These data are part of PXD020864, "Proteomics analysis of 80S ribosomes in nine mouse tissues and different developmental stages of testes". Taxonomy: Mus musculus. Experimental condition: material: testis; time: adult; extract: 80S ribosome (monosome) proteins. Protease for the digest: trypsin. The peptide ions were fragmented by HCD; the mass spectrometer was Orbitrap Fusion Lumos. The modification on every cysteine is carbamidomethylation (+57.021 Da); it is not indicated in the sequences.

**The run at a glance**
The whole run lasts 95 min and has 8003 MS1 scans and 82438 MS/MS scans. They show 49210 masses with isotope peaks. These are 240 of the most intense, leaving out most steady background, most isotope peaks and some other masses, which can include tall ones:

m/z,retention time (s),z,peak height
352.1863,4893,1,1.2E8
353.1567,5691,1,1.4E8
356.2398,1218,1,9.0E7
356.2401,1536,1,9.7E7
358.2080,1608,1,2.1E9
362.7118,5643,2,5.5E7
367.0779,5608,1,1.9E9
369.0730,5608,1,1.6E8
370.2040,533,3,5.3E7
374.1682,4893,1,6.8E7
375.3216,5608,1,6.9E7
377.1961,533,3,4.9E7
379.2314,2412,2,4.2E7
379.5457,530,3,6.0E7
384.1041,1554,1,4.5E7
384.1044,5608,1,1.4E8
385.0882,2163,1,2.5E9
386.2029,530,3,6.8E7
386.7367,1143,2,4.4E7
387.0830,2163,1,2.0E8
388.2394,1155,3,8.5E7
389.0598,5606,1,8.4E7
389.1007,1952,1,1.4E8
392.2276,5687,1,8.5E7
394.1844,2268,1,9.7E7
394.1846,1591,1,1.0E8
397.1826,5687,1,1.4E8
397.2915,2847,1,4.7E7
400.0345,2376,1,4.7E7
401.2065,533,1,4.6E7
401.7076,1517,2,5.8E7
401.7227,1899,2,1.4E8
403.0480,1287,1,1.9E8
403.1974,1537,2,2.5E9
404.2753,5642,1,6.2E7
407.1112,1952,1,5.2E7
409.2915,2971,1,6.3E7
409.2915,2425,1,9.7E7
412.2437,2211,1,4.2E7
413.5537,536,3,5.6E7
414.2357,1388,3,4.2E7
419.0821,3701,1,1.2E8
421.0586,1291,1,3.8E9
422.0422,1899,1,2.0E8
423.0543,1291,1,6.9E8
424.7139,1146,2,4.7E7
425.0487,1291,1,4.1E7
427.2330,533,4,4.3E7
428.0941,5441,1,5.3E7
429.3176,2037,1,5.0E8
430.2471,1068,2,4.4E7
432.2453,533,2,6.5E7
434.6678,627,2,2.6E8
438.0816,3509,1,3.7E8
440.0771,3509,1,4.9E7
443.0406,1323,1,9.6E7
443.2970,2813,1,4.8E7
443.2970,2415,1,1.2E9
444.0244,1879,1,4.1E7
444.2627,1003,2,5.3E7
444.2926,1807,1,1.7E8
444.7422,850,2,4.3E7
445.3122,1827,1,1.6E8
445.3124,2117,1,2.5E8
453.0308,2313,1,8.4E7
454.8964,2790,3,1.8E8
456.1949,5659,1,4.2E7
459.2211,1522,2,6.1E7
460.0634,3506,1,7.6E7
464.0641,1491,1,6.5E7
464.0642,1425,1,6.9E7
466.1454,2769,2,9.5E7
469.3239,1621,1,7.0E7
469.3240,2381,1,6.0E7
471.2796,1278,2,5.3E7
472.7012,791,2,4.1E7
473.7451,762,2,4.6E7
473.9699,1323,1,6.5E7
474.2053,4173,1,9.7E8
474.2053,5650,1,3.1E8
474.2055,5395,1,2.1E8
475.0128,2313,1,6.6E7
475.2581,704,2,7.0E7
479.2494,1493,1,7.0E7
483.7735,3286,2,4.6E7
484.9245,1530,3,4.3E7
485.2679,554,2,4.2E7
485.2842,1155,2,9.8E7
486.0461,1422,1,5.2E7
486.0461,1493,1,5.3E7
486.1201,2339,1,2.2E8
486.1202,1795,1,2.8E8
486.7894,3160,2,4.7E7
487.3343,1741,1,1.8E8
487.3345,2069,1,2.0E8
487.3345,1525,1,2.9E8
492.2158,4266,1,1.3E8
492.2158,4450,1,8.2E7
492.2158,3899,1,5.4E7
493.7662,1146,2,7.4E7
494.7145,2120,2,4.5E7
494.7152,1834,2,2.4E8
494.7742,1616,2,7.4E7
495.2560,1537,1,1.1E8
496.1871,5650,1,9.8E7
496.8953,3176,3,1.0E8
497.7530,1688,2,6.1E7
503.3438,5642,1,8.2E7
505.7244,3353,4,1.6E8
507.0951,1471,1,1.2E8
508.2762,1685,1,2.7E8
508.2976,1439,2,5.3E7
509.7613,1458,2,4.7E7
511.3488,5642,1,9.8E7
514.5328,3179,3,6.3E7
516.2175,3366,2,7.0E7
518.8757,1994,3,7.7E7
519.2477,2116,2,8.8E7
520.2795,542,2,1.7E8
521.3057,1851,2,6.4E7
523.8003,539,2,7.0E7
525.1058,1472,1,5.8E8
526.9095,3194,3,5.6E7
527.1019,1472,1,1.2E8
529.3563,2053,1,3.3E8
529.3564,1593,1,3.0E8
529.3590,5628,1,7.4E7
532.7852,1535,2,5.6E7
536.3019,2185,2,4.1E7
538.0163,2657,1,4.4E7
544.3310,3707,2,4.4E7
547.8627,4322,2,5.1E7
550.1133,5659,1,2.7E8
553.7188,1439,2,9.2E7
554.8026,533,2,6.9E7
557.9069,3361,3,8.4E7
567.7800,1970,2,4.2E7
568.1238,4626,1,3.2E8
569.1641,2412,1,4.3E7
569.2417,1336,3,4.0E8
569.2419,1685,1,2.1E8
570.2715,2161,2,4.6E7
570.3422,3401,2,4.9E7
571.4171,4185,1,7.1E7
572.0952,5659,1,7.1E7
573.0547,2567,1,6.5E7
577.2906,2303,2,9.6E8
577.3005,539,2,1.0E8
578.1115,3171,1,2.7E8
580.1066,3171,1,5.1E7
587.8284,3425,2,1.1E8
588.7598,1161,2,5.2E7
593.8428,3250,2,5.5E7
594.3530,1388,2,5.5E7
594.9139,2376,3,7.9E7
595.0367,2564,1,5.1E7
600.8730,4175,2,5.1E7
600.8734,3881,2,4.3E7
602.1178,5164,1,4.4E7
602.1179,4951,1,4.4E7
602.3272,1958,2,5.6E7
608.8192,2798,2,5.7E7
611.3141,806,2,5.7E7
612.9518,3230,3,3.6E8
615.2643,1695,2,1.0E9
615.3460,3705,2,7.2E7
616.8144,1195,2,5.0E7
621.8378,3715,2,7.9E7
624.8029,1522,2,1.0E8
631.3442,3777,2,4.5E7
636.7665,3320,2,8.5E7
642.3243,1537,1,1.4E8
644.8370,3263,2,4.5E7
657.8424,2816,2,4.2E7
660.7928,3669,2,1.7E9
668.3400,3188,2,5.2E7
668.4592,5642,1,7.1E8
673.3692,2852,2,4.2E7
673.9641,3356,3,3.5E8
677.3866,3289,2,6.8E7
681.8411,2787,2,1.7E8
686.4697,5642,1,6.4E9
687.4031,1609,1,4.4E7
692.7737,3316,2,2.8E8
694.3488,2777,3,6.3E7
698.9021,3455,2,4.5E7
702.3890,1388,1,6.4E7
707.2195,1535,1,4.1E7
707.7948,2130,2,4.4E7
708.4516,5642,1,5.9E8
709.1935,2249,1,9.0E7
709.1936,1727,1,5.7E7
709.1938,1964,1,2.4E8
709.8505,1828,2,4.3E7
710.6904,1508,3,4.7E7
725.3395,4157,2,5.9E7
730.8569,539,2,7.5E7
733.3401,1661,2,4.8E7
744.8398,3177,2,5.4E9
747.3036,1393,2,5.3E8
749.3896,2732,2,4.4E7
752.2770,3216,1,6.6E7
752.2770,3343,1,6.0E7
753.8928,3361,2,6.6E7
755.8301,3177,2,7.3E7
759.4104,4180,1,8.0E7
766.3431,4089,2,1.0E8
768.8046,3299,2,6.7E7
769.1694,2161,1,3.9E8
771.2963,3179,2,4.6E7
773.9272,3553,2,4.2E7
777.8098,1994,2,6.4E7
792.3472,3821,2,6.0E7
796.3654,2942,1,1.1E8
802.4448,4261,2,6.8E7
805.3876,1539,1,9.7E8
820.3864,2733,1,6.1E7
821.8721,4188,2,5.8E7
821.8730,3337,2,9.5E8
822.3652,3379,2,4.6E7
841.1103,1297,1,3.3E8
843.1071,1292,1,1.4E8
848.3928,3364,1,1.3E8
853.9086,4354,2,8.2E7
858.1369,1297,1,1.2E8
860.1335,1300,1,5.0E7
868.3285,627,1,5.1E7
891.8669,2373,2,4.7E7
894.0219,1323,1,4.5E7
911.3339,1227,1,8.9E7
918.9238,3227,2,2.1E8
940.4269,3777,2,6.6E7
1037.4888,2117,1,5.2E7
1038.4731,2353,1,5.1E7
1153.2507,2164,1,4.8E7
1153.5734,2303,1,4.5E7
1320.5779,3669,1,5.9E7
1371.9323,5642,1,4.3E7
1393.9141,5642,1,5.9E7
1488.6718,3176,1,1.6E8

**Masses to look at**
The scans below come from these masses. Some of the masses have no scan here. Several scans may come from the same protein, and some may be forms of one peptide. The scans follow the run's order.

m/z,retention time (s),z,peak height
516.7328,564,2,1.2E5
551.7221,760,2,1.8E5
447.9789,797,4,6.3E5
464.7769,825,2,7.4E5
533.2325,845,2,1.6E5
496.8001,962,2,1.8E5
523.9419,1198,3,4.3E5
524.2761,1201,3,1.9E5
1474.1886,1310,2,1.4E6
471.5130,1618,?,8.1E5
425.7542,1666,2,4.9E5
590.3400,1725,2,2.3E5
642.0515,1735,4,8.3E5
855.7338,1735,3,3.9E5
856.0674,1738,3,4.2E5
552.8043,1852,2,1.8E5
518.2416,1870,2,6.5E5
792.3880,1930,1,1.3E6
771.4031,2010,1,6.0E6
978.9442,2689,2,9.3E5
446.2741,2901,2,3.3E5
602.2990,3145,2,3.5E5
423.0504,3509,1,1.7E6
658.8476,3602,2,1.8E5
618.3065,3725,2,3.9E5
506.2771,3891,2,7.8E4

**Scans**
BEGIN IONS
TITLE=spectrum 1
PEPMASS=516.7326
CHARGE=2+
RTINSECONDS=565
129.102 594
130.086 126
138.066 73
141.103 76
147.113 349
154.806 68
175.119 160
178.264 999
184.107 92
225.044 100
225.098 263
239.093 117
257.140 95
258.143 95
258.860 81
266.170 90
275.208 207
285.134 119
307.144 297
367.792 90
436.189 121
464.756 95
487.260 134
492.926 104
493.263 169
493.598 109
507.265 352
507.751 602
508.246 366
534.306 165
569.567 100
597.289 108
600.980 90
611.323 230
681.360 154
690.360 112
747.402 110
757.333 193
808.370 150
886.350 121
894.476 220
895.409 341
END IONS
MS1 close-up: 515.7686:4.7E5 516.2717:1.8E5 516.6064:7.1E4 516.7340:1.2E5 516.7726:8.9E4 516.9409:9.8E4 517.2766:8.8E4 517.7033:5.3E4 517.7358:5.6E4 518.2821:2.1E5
Ranking:
#1 HSMLQECK (confident, 99%)
Protein: Synaptonemal complex central element protein 1 (Syce1, Q9D495)
Matched peaks: 147.113 y1 | 307.144 y2 | 436.189 y3 | 808.370 y6 | 895.409 y7 | 225.098 b2 | 597.289 b5 | 886.350 b7 | 129.102 y1-H2O | 130.086 y1-NH3

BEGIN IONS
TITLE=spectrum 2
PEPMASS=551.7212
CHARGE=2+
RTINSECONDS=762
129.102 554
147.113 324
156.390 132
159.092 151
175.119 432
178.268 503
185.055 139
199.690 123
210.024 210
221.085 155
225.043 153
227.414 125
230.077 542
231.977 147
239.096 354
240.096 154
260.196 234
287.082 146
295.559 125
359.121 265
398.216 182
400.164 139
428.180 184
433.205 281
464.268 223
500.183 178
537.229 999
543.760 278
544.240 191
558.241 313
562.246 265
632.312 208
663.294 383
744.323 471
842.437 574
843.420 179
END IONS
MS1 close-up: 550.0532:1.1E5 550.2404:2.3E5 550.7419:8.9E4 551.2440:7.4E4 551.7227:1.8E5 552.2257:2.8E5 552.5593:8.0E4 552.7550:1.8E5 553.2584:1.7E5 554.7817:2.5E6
Ranking:
#1 DNEWCGHGK (confident, 99%)
Protein: Lysozyme-like protein 4 (Lyzl4, Q9D925)
Matched peaks: 147.113 y1 | 398.216 y4 | 558.241 y5 | 744.323 y6 | 230.077 b2 | 359.121 b3 | 129.102 y1-H2O | 428.180 y7-H2O²⁺ | 159.092 Imm-W

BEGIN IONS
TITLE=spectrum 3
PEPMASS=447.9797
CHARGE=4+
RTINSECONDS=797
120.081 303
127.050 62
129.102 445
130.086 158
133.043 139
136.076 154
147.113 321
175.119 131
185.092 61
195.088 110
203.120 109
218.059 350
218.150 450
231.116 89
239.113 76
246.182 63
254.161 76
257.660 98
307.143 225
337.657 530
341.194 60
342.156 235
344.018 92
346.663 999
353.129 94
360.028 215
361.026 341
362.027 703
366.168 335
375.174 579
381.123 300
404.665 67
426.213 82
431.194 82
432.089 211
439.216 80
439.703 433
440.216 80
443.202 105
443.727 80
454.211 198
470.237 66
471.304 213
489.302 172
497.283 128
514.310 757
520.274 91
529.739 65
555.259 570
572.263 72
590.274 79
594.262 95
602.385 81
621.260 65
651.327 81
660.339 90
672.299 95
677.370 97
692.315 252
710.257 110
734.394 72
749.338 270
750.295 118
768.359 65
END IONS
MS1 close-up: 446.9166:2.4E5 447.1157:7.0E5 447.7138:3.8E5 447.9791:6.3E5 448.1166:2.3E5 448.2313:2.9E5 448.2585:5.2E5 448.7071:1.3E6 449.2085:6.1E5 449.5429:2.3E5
Ranking:
#1 RPSESDKEEELDKVK (fairly confident, 90%)
Protein: A-kinase anchor protein 12 (Akap12, Q9WTQ5)
Matched peaks: 147.113 y1 | 246.182 y2 | 489.302 y4 | 602.385 y5 | 660.339 y11²⁺ | 254.161 b2 | 341.194 b3 | 470.237 b4 | 672.299 b6 | 529.739 b9²⁺ | 594.262 b10²⁺ | 129.102 y1-H2O | 130.086 y1-NH3 | 651.327 y11-H2O²⁺ | 443.727 prec-NH3⁴⁺
Likely co-fragmented peptide: FGHTFCK/2 at m/z 448.71, with 307.143 y2 | 342.156 b3 | 443.202 b4 | 454.211 y3 | 555.259 y4 | 590.274 b5 | 692.315 y5 | 749.338 y6

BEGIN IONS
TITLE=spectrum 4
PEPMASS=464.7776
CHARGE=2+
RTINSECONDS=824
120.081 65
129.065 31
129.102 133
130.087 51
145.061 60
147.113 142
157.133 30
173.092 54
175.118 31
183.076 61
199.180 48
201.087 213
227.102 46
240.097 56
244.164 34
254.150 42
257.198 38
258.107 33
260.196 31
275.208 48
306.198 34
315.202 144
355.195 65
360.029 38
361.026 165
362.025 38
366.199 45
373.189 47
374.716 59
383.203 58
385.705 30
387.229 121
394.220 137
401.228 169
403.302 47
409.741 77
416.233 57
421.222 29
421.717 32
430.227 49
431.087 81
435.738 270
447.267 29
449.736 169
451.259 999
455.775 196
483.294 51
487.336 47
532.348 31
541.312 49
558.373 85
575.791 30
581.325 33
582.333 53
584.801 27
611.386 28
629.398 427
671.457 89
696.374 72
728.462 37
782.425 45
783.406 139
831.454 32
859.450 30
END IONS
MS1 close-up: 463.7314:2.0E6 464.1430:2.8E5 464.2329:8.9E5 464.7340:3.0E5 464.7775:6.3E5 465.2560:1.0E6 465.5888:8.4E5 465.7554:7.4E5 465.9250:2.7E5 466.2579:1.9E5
Ranking:
#1 EAVPEKKK (confident, 99%)
Protein: Large ribosomal subunit protein uL30 (Rpl7, P14148)
Matched peaks: 147.113 y1 | 275.208 y2 | 403.302 y3 | 532.348 y4 | 629.398 y5 | 315.202 y5²⁺ | 728.462 y6 | 201.087 b2 | 129.102 y1-H2O | 130.087 y1-NH3 | 257.198 y2-H2O | 611.386 y5-H2O | 306.198 y5-H2O²⁺ | 183.076 b2-H2O | 173.092 a2 | 455.775 prec-H2O²⁺ | 355.195 PEK internal | 483.294 PEKK internal

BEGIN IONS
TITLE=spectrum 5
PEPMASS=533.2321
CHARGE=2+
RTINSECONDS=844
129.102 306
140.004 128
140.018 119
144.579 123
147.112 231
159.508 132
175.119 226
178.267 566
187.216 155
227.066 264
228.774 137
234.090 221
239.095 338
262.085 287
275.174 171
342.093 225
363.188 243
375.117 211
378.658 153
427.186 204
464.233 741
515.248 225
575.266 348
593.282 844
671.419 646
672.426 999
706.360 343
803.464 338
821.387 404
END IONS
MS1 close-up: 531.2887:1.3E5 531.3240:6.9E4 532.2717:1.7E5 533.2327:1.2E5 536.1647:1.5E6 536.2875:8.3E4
Ranking:
#1 EDDLETSEK (confident, 99%)
Protein: A-kinase anchor protein 12 (Akap12, Q9WTQ5)
Matched peaks: 147.112 y1 | 363.188 y3 | 464.233 y4 | 593.282 y5 | 706.360 y6 | 821.387 y7 | 129.102 y1-H2O | 575.266 y5-H2O | 227.066 b2-H2O | 342.093 b3-H2O

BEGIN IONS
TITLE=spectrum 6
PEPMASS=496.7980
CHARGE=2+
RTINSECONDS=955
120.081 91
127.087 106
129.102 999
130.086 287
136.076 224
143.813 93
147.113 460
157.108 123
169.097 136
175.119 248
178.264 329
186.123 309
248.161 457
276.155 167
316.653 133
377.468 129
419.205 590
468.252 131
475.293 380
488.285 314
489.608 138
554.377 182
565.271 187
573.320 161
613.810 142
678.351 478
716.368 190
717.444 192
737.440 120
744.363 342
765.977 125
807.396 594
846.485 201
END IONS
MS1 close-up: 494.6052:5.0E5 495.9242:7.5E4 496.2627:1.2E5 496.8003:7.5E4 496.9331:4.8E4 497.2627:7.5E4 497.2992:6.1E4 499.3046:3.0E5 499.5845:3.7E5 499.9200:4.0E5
Ranking:
#1 RK(+43.01)LIYEK (leaning, 80%)
#2 (+43.01)-RKLIYEK (doubtful, 10%)
Positional isomers that this scan does not fully resolve.
Protein: Large ribosomal subunit protein uL30 (Rpl7, P14148)
Matched peaks for the first candidate: 147.113 y1 | 276.155 y2 | 554.377 b4 | 717.444 b5 | 846.485 b6 | 129.102 y1-H2O | 130.086 y1-NH3 | 488.285 prec-NH3²⁺ | 136.076 Imm-Y

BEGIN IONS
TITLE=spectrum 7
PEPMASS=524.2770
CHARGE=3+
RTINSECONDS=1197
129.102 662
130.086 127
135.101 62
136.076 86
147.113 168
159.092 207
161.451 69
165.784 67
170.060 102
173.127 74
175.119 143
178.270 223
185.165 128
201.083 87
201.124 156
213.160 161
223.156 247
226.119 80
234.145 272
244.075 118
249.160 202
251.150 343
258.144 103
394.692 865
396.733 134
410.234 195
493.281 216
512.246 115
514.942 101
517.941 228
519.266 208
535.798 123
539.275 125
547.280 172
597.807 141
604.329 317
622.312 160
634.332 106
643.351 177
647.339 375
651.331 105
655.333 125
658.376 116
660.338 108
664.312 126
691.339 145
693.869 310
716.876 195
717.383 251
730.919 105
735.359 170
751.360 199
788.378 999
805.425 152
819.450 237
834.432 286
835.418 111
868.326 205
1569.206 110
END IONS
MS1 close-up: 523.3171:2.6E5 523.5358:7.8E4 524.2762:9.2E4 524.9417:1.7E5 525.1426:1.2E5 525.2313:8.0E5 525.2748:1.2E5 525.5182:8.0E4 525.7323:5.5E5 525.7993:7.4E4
Ranking:
#1 HLEIEESKEAGISK picked at isotope +1 (confident, 99%)
Protein: Protein FAM170A (Fam170a, Q66LM6)
Matched peaks: 147.113 y1 | 234.145 y2 | 604.329 y6 | 819.450 y8 | 410.234 y8²⁺ | 539.275 y10²⁺ | 660.338 y12²⁺ | 716.876 y13²⁺ | 251.150 b2 | 493.281 b4 | 622.312 b5 | 751.360 b6 | 129.102 y1-H2O | 130.086 y1-NH3 | 651.331 y12-H2O²⁺ | 223.156 a2 | 517.941 prec-H2O³⁺ | 258.144 GIS internal | 717.383 y13²⁺ 13C

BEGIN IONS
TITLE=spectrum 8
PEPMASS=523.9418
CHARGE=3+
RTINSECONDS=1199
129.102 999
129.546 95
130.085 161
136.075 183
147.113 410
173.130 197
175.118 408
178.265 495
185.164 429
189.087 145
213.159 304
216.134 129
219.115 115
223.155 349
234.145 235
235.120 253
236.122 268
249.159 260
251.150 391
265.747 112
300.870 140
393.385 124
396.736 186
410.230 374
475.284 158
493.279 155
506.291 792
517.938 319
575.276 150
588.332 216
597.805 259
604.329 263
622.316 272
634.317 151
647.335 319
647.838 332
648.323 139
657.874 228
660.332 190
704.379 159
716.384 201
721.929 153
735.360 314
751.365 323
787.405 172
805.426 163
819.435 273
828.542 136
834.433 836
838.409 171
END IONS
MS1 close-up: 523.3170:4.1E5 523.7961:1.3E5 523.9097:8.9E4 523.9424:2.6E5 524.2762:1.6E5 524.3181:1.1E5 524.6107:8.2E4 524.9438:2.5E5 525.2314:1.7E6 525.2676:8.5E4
Ranking:
#1 HLEIEESKEAGISK (confident, 99%)
Protein: Protein FAM170A (Fam170a, Q66LM6)
Matched peaks: 147.113 y1 | 234.145 y2 | 475.284 y5 | 604.329 y6 | 410.230 y8²⁺ | 660.332 y12²⁺ | 251.150 b2 | 493.279 b4 | 622.316 b5 | 751.365 b6 | 838.409 b7 | 129.102 y1-H2O | 130.085 y1-NH3 | 216.134 y2-H2O | 575.276 b10-NH3²⁺ | 223.155 a2 | 517.938 prec-H2O³⁺

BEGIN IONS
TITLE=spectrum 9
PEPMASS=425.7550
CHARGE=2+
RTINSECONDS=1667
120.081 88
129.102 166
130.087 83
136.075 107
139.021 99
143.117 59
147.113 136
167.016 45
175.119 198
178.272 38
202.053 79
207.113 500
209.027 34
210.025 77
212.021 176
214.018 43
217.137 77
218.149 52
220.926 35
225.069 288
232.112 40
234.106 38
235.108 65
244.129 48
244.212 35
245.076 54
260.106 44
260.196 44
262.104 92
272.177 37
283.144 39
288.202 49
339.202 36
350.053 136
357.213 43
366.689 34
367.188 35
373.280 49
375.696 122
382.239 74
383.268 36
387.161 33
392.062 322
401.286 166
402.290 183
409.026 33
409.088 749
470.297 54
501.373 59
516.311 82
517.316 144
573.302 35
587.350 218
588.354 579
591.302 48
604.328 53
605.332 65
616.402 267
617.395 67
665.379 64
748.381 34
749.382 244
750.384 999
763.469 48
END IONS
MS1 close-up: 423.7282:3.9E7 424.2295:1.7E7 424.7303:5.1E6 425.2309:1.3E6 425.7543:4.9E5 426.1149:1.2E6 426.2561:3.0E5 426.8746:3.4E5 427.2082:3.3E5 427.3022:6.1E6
Ranking:
#1 SFDKLLK (confident, 99%)
Protein: Programmed cell death protein 4 (Pdcd4, Q61823) (or a close relative)
Matched peaks: 147.113 y1 | 260.196 y2 | 373.280 y3 | 501.373 y4 | 616.402 y5 | 763.469 y6 | 382.239 y6²⁺ | 235.108 b2 | 129.102 y1-H2O | 130.087 y1-NH3 | 573.302 b5-H2O | 207.113 a2 | 120.081 Imm-F

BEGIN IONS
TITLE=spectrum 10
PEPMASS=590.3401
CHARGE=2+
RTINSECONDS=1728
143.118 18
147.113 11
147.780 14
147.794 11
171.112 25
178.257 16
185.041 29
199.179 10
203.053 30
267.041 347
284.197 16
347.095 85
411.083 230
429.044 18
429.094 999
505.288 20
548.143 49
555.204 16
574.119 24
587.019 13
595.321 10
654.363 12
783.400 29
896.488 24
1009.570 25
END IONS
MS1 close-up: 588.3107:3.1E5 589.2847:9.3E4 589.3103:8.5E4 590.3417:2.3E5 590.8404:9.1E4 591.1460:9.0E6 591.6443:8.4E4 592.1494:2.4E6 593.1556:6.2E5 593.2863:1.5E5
Ranking:
#1 AVLLEQHLEK (fairly confident, 90%)
Protein: Coiled-coil domain-containing protein 13 (Ccdc13, D3YV10)
Matched peaks: 147.113 y1 | 654.363 y5 | 783.400 y6 | 896.488 y7 | 1009.570 y8 | 505.288 y8²⁺ | 171.112 b2 | 284.197 b3 | 143.118 a2

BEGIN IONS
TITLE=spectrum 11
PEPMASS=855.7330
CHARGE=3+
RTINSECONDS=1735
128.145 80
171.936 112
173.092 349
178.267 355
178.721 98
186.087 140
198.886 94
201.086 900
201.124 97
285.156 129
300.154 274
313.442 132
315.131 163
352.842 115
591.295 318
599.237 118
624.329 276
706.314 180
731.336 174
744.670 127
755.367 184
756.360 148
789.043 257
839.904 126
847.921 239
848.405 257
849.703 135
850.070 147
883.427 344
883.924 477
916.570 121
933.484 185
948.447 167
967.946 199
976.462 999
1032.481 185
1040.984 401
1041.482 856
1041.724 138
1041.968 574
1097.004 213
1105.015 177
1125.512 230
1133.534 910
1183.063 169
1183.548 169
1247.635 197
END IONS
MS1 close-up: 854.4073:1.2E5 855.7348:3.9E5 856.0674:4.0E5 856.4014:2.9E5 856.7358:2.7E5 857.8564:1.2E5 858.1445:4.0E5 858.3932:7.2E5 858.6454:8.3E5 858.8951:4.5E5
Ranking:
#1 AEVGQEGEAGQFDGEKVKDGQCVK (confident, 99%)
Protein: A-kinase anchor protein 12 (Akap12, Q9WTQ5)
Matched peaks: 591.295 y5 | 706.314 y6 | 933.484 y8 | 1247.635 y11 | 624.329 y11²⁺ | 755.367 y13²⁺ | 847.921 y15²⁺ | 883.427 y16²⁺ | 976.462 y18²⁺ | 1040.984 y19²⁺ | 1105.015 y20²⁺ | 1133.534 y21²⁺ | 1183.063 y22²⁺ | 789.043 y22³⁺ | 201.086 b2 | 300.154 b3 | 967.946 y18-NH3²⁺ | 1032.481 y19-NH3²⁺ | 173.092 a2 | 850.070 prec-NH3³⁺ | 186.087 GQ internal | 285.156 VGQ internal | 315.131 GQE internal | 883.924 y16²⁺ 13C | 1041.482 y19²⁺ 13C

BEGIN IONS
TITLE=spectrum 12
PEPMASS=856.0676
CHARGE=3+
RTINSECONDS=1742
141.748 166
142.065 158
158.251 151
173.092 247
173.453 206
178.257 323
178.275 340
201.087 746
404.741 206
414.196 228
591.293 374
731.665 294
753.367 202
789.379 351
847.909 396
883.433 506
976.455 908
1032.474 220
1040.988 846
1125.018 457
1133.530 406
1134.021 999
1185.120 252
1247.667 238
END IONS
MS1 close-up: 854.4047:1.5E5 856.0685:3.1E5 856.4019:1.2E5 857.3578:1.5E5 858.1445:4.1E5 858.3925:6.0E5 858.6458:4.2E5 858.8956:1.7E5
Ranking:
#1 AEVGQEGEAGQFDGEKVKDGQCVK picked at isotope +1 (fairly confident, 90%)
Protein: A-kinase anchor protein 12 (Akap12, Q9WTQ5)
Matched peaks: 591.293 y5 | 847.909 y15²⁺ | 883.433 y16²⁺ | 976.455 y18²⁺ | 1040.988 y19²⁺ | 1133.530 y21²⁺ | 201.087 b2 | 1032.474 y19-NH3²⁺ | 1125.018 y21-NH3²⁺ | 173.092 a2 | 414.196 EVGQ internal | 1134.021 y21²⁺ 13C

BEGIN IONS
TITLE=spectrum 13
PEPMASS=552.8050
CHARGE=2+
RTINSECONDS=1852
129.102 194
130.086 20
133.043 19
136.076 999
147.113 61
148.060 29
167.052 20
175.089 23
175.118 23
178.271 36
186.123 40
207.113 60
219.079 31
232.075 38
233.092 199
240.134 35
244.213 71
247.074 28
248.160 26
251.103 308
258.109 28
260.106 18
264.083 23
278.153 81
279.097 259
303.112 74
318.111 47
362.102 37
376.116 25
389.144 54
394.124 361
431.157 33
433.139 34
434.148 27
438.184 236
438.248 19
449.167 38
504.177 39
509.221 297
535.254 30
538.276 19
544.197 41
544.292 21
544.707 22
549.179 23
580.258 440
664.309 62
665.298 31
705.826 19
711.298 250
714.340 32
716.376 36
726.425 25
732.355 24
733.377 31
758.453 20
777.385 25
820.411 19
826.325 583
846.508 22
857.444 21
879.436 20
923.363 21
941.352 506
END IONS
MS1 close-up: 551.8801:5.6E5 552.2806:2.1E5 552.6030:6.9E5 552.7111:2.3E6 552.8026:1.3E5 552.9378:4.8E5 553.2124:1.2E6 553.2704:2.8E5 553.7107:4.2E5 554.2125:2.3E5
Ranking:
#1 KGVAISWDTK (leaning, 65%)
Protein: Protein FAM170A (Fam170a, Q66LM6), if the peptide is right
Matched peaks: 147.113 y1 | 248.160 y2 | 820.411 y7 | 186.123 b2 | 857.444 b8 | 129.102 y1-H2O | 130.086 y1-NH3 | 732.355 y6-NH3 | 544.292 prec-NH3²⁺
Likely co-fragmented peptide: YDDMAACMK/2 at m/z 552.71, with 278.153 y2 | 279.097 b2 | 394.124 b3 | 438.184 y3 | 509.221 y4 | 580.258 y5 | 711.298 y6 | 826.325 y7 | 941.352 y8

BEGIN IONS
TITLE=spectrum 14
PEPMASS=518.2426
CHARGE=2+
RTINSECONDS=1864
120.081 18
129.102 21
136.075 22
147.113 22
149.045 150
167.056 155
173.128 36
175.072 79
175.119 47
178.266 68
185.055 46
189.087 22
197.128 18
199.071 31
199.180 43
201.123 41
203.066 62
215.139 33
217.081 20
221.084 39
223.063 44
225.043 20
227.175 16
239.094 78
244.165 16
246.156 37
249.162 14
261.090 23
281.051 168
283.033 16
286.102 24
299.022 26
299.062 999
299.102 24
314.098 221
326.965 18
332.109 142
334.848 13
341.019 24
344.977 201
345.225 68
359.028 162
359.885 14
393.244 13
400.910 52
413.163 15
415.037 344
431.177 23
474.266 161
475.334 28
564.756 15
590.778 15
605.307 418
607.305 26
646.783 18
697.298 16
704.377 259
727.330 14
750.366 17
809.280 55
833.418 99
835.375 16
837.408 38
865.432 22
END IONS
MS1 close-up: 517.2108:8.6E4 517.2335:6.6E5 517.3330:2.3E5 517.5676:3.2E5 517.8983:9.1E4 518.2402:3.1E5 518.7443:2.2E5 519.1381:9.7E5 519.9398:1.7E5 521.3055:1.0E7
Ranking:
#1 DSEVMEVAR (confident, 99%)
Protein: A-kinase anchor protein 12 (Akap12, Q9WTQ5)
Matched peaks: 175.119 y1 | 246.156 y2 | 345.225 y3 | 474.266 y4 | 605.307 y5 | 704.377 y6 | 833.418 y7 | 203.066 b2 | 332.109 b3 | 431.177 b4 | 185.055 b2-H2O | 314.098 b3-H2O | 413.163 b4-H2O | 175.072 a2

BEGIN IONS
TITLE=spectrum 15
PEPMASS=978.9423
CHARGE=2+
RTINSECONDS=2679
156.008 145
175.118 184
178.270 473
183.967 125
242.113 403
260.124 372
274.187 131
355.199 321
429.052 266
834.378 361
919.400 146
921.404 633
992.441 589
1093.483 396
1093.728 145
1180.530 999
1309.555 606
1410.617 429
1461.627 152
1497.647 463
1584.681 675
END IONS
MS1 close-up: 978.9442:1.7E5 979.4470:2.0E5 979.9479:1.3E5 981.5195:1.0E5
Ranking:
#1 SATLSSTESTASGMQDEVR (confident, 99%)
Protein: A-kinase anchor protein 12 (Akap12, Q9WTQ5)
Matched peaks: 175.118 y1 | 274.187 y2 | 834.378 y7 | 921.404 y8 | 992.441 y9 | 1093.483 y10 | 1309.555 y12 | 1410.617 y13 | 1497.647 y14 | 1584.681 y15 | 260.124 b3 | 1180.530 b13 | 242.113 b3-H2O | 355.199 b4-H2O

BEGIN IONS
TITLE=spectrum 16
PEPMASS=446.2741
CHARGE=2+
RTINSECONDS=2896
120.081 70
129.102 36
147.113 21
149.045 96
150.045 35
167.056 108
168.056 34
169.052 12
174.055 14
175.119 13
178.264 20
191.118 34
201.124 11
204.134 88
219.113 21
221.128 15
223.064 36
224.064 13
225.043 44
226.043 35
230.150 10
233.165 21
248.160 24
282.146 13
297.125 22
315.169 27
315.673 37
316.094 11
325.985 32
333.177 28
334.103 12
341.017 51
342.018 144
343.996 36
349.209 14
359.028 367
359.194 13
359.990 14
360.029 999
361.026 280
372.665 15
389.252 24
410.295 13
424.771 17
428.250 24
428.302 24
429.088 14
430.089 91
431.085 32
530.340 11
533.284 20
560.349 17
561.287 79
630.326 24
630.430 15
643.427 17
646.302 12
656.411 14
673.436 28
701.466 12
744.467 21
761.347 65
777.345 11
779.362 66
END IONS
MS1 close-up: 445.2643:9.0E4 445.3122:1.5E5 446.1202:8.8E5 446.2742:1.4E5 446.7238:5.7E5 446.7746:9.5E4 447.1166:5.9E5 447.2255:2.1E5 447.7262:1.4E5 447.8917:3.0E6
Ranking:
#1 FALK(+43.01)TLR (tentative, 40%)
Protein: Large ribosomal subunit protein uL30 (Rpl7, P14148), if the peptide is right
Matched peaks: 175.119 y1 | 389.252 y3 | 560.349 y4 | 673.436 y5 | 744.467 y6 | 219.113 b2 | 656.411 y5-NH3 | 191.118 a2 | 120.081 Imm-F

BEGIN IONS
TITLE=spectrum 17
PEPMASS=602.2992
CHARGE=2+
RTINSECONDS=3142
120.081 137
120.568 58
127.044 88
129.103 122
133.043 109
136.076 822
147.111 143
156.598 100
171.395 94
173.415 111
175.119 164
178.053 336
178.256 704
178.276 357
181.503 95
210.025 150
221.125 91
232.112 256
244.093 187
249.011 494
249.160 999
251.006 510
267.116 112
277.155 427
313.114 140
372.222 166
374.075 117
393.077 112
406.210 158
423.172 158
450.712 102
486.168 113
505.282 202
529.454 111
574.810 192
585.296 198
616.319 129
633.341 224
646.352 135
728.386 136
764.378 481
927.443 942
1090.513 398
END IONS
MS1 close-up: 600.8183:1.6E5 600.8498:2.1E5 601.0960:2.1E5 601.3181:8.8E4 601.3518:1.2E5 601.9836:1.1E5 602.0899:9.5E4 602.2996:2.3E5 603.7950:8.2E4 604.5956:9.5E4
Ranking:
#1 IYYMQVQMK (confident, 99%)
Protein: Protein FAM170A (Fam170a, Q66LM6)
Matched peaks: 147.111 y1 | 406.210 y3 | 505.282 y4 | 633.341 y5 | 764.378 y6 | 927.443 y7 | 1090.513 y8 | 277.155 b2 | 129.103 y1-H2O | 616.319 y5-NH3 | 249.160 a2 | 423.172 YMQ internal | 136.076 Imm-Y

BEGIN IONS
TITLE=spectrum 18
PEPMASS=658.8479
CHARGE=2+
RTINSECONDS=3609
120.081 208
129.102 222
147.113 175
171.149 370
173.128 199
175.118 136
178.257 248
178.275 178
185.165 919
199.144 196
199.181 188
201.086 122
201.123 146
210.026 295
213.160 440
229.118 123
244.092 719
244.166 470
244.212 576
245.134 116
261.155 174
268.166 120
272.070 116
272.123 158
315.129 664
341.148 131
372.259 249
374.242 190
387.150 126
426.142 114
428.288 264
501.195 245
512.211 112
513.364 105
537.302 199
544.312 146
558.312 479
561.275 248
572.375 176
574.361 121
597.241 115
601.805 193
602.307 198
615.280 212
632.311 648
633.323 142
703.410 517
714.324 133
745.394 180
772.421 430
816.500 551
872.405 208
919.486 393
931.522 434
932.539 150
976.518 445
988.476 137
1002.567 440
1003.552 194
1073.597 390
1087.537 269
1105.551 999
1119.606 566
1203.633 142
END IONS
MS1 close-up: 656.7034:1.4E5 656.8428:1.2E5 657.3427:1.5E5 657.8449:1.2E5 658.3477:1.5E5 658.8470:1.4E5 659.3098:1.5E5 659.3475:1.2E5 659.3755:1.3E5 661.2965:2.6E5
Ranking:
#1 (+43.01)-AEAADLMSLKPK (leaning, 75%)
Protein: Peroxiredoxin-like 2A (Prxl2a, Q9CYH2), if the peptide is right
Matched peaks: 147.113 y1 | 244.166 y2 | 372.259 y3 | 572.375 y5 | 703.410 y6 | 816.500 y7 | 931.522 y8 | 1002.567 y9 | 1073.597 y10 | 537.302 y10²⁺ | 244.092 b2 | 315.129 b3 | 501.195 b5 | 129.102 y1-H2O | 272.123 EAA internal | 387.150 EAAD internal

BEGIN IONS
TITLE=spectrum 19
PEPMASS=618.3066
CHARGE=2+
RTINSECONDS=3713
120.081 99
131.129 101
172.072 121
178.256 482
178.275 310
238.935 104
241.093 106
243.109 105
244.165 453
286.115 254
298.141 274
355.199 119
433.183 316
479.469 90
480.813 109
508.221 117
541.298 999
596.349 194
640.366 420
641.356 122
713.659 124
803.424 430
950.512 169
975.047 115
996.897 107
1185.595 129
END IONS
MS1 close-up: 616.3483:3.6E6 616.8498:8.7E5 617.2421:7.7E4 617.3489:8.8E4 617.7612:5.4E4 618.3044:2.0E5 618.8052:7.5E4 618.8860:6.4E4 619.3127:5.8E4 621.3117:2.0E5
Ranking:
#1 (+43.01)-AGNFYVPAEPK (fairly confident, 85%)
Protein: Large ribosomal subunit protein uL30 (Rpl7, P14148)
Matched peaks: 244.165 y2 | 541.298 y5 | 640.366 y6 | 803.424 y7 | 172.072 b2 | 286.115 b3 | 433.183 b4 | 355.199 y3-H2O | 298.141 PAE internal | 120.081 Imm-F

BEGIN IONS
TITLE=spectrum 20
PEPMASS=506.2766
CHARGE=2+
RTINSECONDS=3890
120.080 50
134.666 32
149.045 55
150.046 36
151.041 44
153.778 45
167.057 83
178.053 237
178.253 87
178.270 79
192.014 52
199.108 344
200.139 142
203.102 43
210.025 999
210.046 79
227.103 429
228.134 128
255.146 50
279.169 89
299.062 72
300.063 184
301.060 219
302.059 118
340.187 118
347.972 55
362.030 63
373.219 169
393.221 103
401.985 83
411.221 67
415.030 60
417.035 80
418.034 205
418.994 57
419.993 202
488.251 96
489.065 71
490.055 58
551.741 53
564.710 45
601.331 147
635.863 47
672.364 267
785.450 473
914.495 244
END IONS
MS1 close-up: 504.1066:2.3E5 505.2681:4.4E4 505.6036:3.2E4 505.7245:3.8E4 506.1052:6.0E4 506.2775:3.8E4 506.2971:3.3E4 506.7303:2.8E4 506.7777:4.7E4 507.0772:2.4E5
Ranking:
#1 PELALDTPR (confident, 99%)
Protein: Programmed cell death protein 4 (Pdcd4, Q61823)
Matched peaks: 373.219 y3 | 488.251 y4 | 601.331 y5 | 672.364 y6 | 785.450 y7 | 914.495 y8 | 227.103 b2 | 340.187 b3 | 411.221 b4 | 255.146 y2-NH3 | 199.108 a2

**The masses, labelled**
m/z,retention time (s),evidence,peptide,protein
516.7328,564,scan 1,HSMLQECK,Syce1
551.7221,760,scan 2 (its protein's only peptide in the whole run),DNEWCGHGK,Lyzl4 (rests on one peptide)
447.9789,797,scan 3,RPSESDKEEELDKVK,Akap12
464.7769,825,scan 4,EAVPEKKK,Rpl7
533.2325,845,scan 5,EDDLETSEK,Akap12
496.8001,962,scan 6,RK(+43.01)LIYEK (site uncertain),Rpl7
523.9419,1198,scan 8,HLEIEESKEAGISK,Fam170a
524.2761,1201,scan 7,HLEIEESKEAGISK picked at isotope +1,Fam170a
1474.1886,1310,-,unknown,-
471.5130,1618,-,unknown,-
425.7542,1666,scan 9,SFDKLLK,Pdcd4 (or a close relative)
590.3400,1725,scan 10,AVLLEQHLEK,Ccdc13
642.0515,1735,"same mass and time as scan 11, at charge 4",AEVGQEGEAGQFDGEKVKDGQCVK,Akap12
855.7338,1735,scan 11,AEVGQEGEAGQFDGEKVKDGQCVK,Akap12
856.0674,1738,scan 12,AEVGQEGEAGQFDGEKVKDGQCVK picked at isotope +1,Akap12
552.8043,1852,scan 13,KGVAISWDTK (uncertain),"Fam170a, if the peptide is right"
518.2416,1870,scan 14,DSEVMEVAR,Akap12
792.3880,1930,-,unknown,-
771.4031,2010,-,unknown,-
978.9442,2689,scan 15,SATLSSTESTASGMQDEVR,Akap12
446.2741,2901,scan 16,FALK(+43.01)TLR (only a guess),"Rpl7, if the peptide is right"
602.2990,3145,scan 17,IYYMQVQMK,Fam170a
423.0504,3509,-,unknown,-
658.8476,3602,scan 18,(+43.01)-AEAADLMSLKPK (uncertain),"Prxl2a, if the peptide is right"
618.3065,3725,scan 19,(+43.01)-AGNFYVPAEPK,Rpl7
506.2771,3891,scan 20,PELALDTPR,Pdcd4

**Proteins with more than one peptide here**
- Scans 3, 5, 11, 12, 14 and 15: 5 peptides of A-kinase anchor protein 12 (Akap12, Q9WTQ5). These scans cover residues 305-313, 611-644, 1227-1250 and 1271-1279 of its 1684 residues.
- Scans 4, 6 and 19: 3 peptides of Large ribosomal subunit protein uL30 (Rpl7, P14148). These scans cover residues 2-9, 69-75 and 100-110 of its 270 residues. Scan 16 may belong here too.
- Scans 7, 8 and 17: 2 peptides of Protein FAM170A (Fam170a, Q66LM6). These scans cover residues 9-22 and 124-132 of its 333 residues. Scan 13 may belong here too.
- Scans 9 and 20: 2 peptides of Programmed cell death protein 4 (Pdcd4, Q61823). These scans cover residues 239-245 and 248-256 of its 469 residues. 1 of the peptides could also come from a close relative.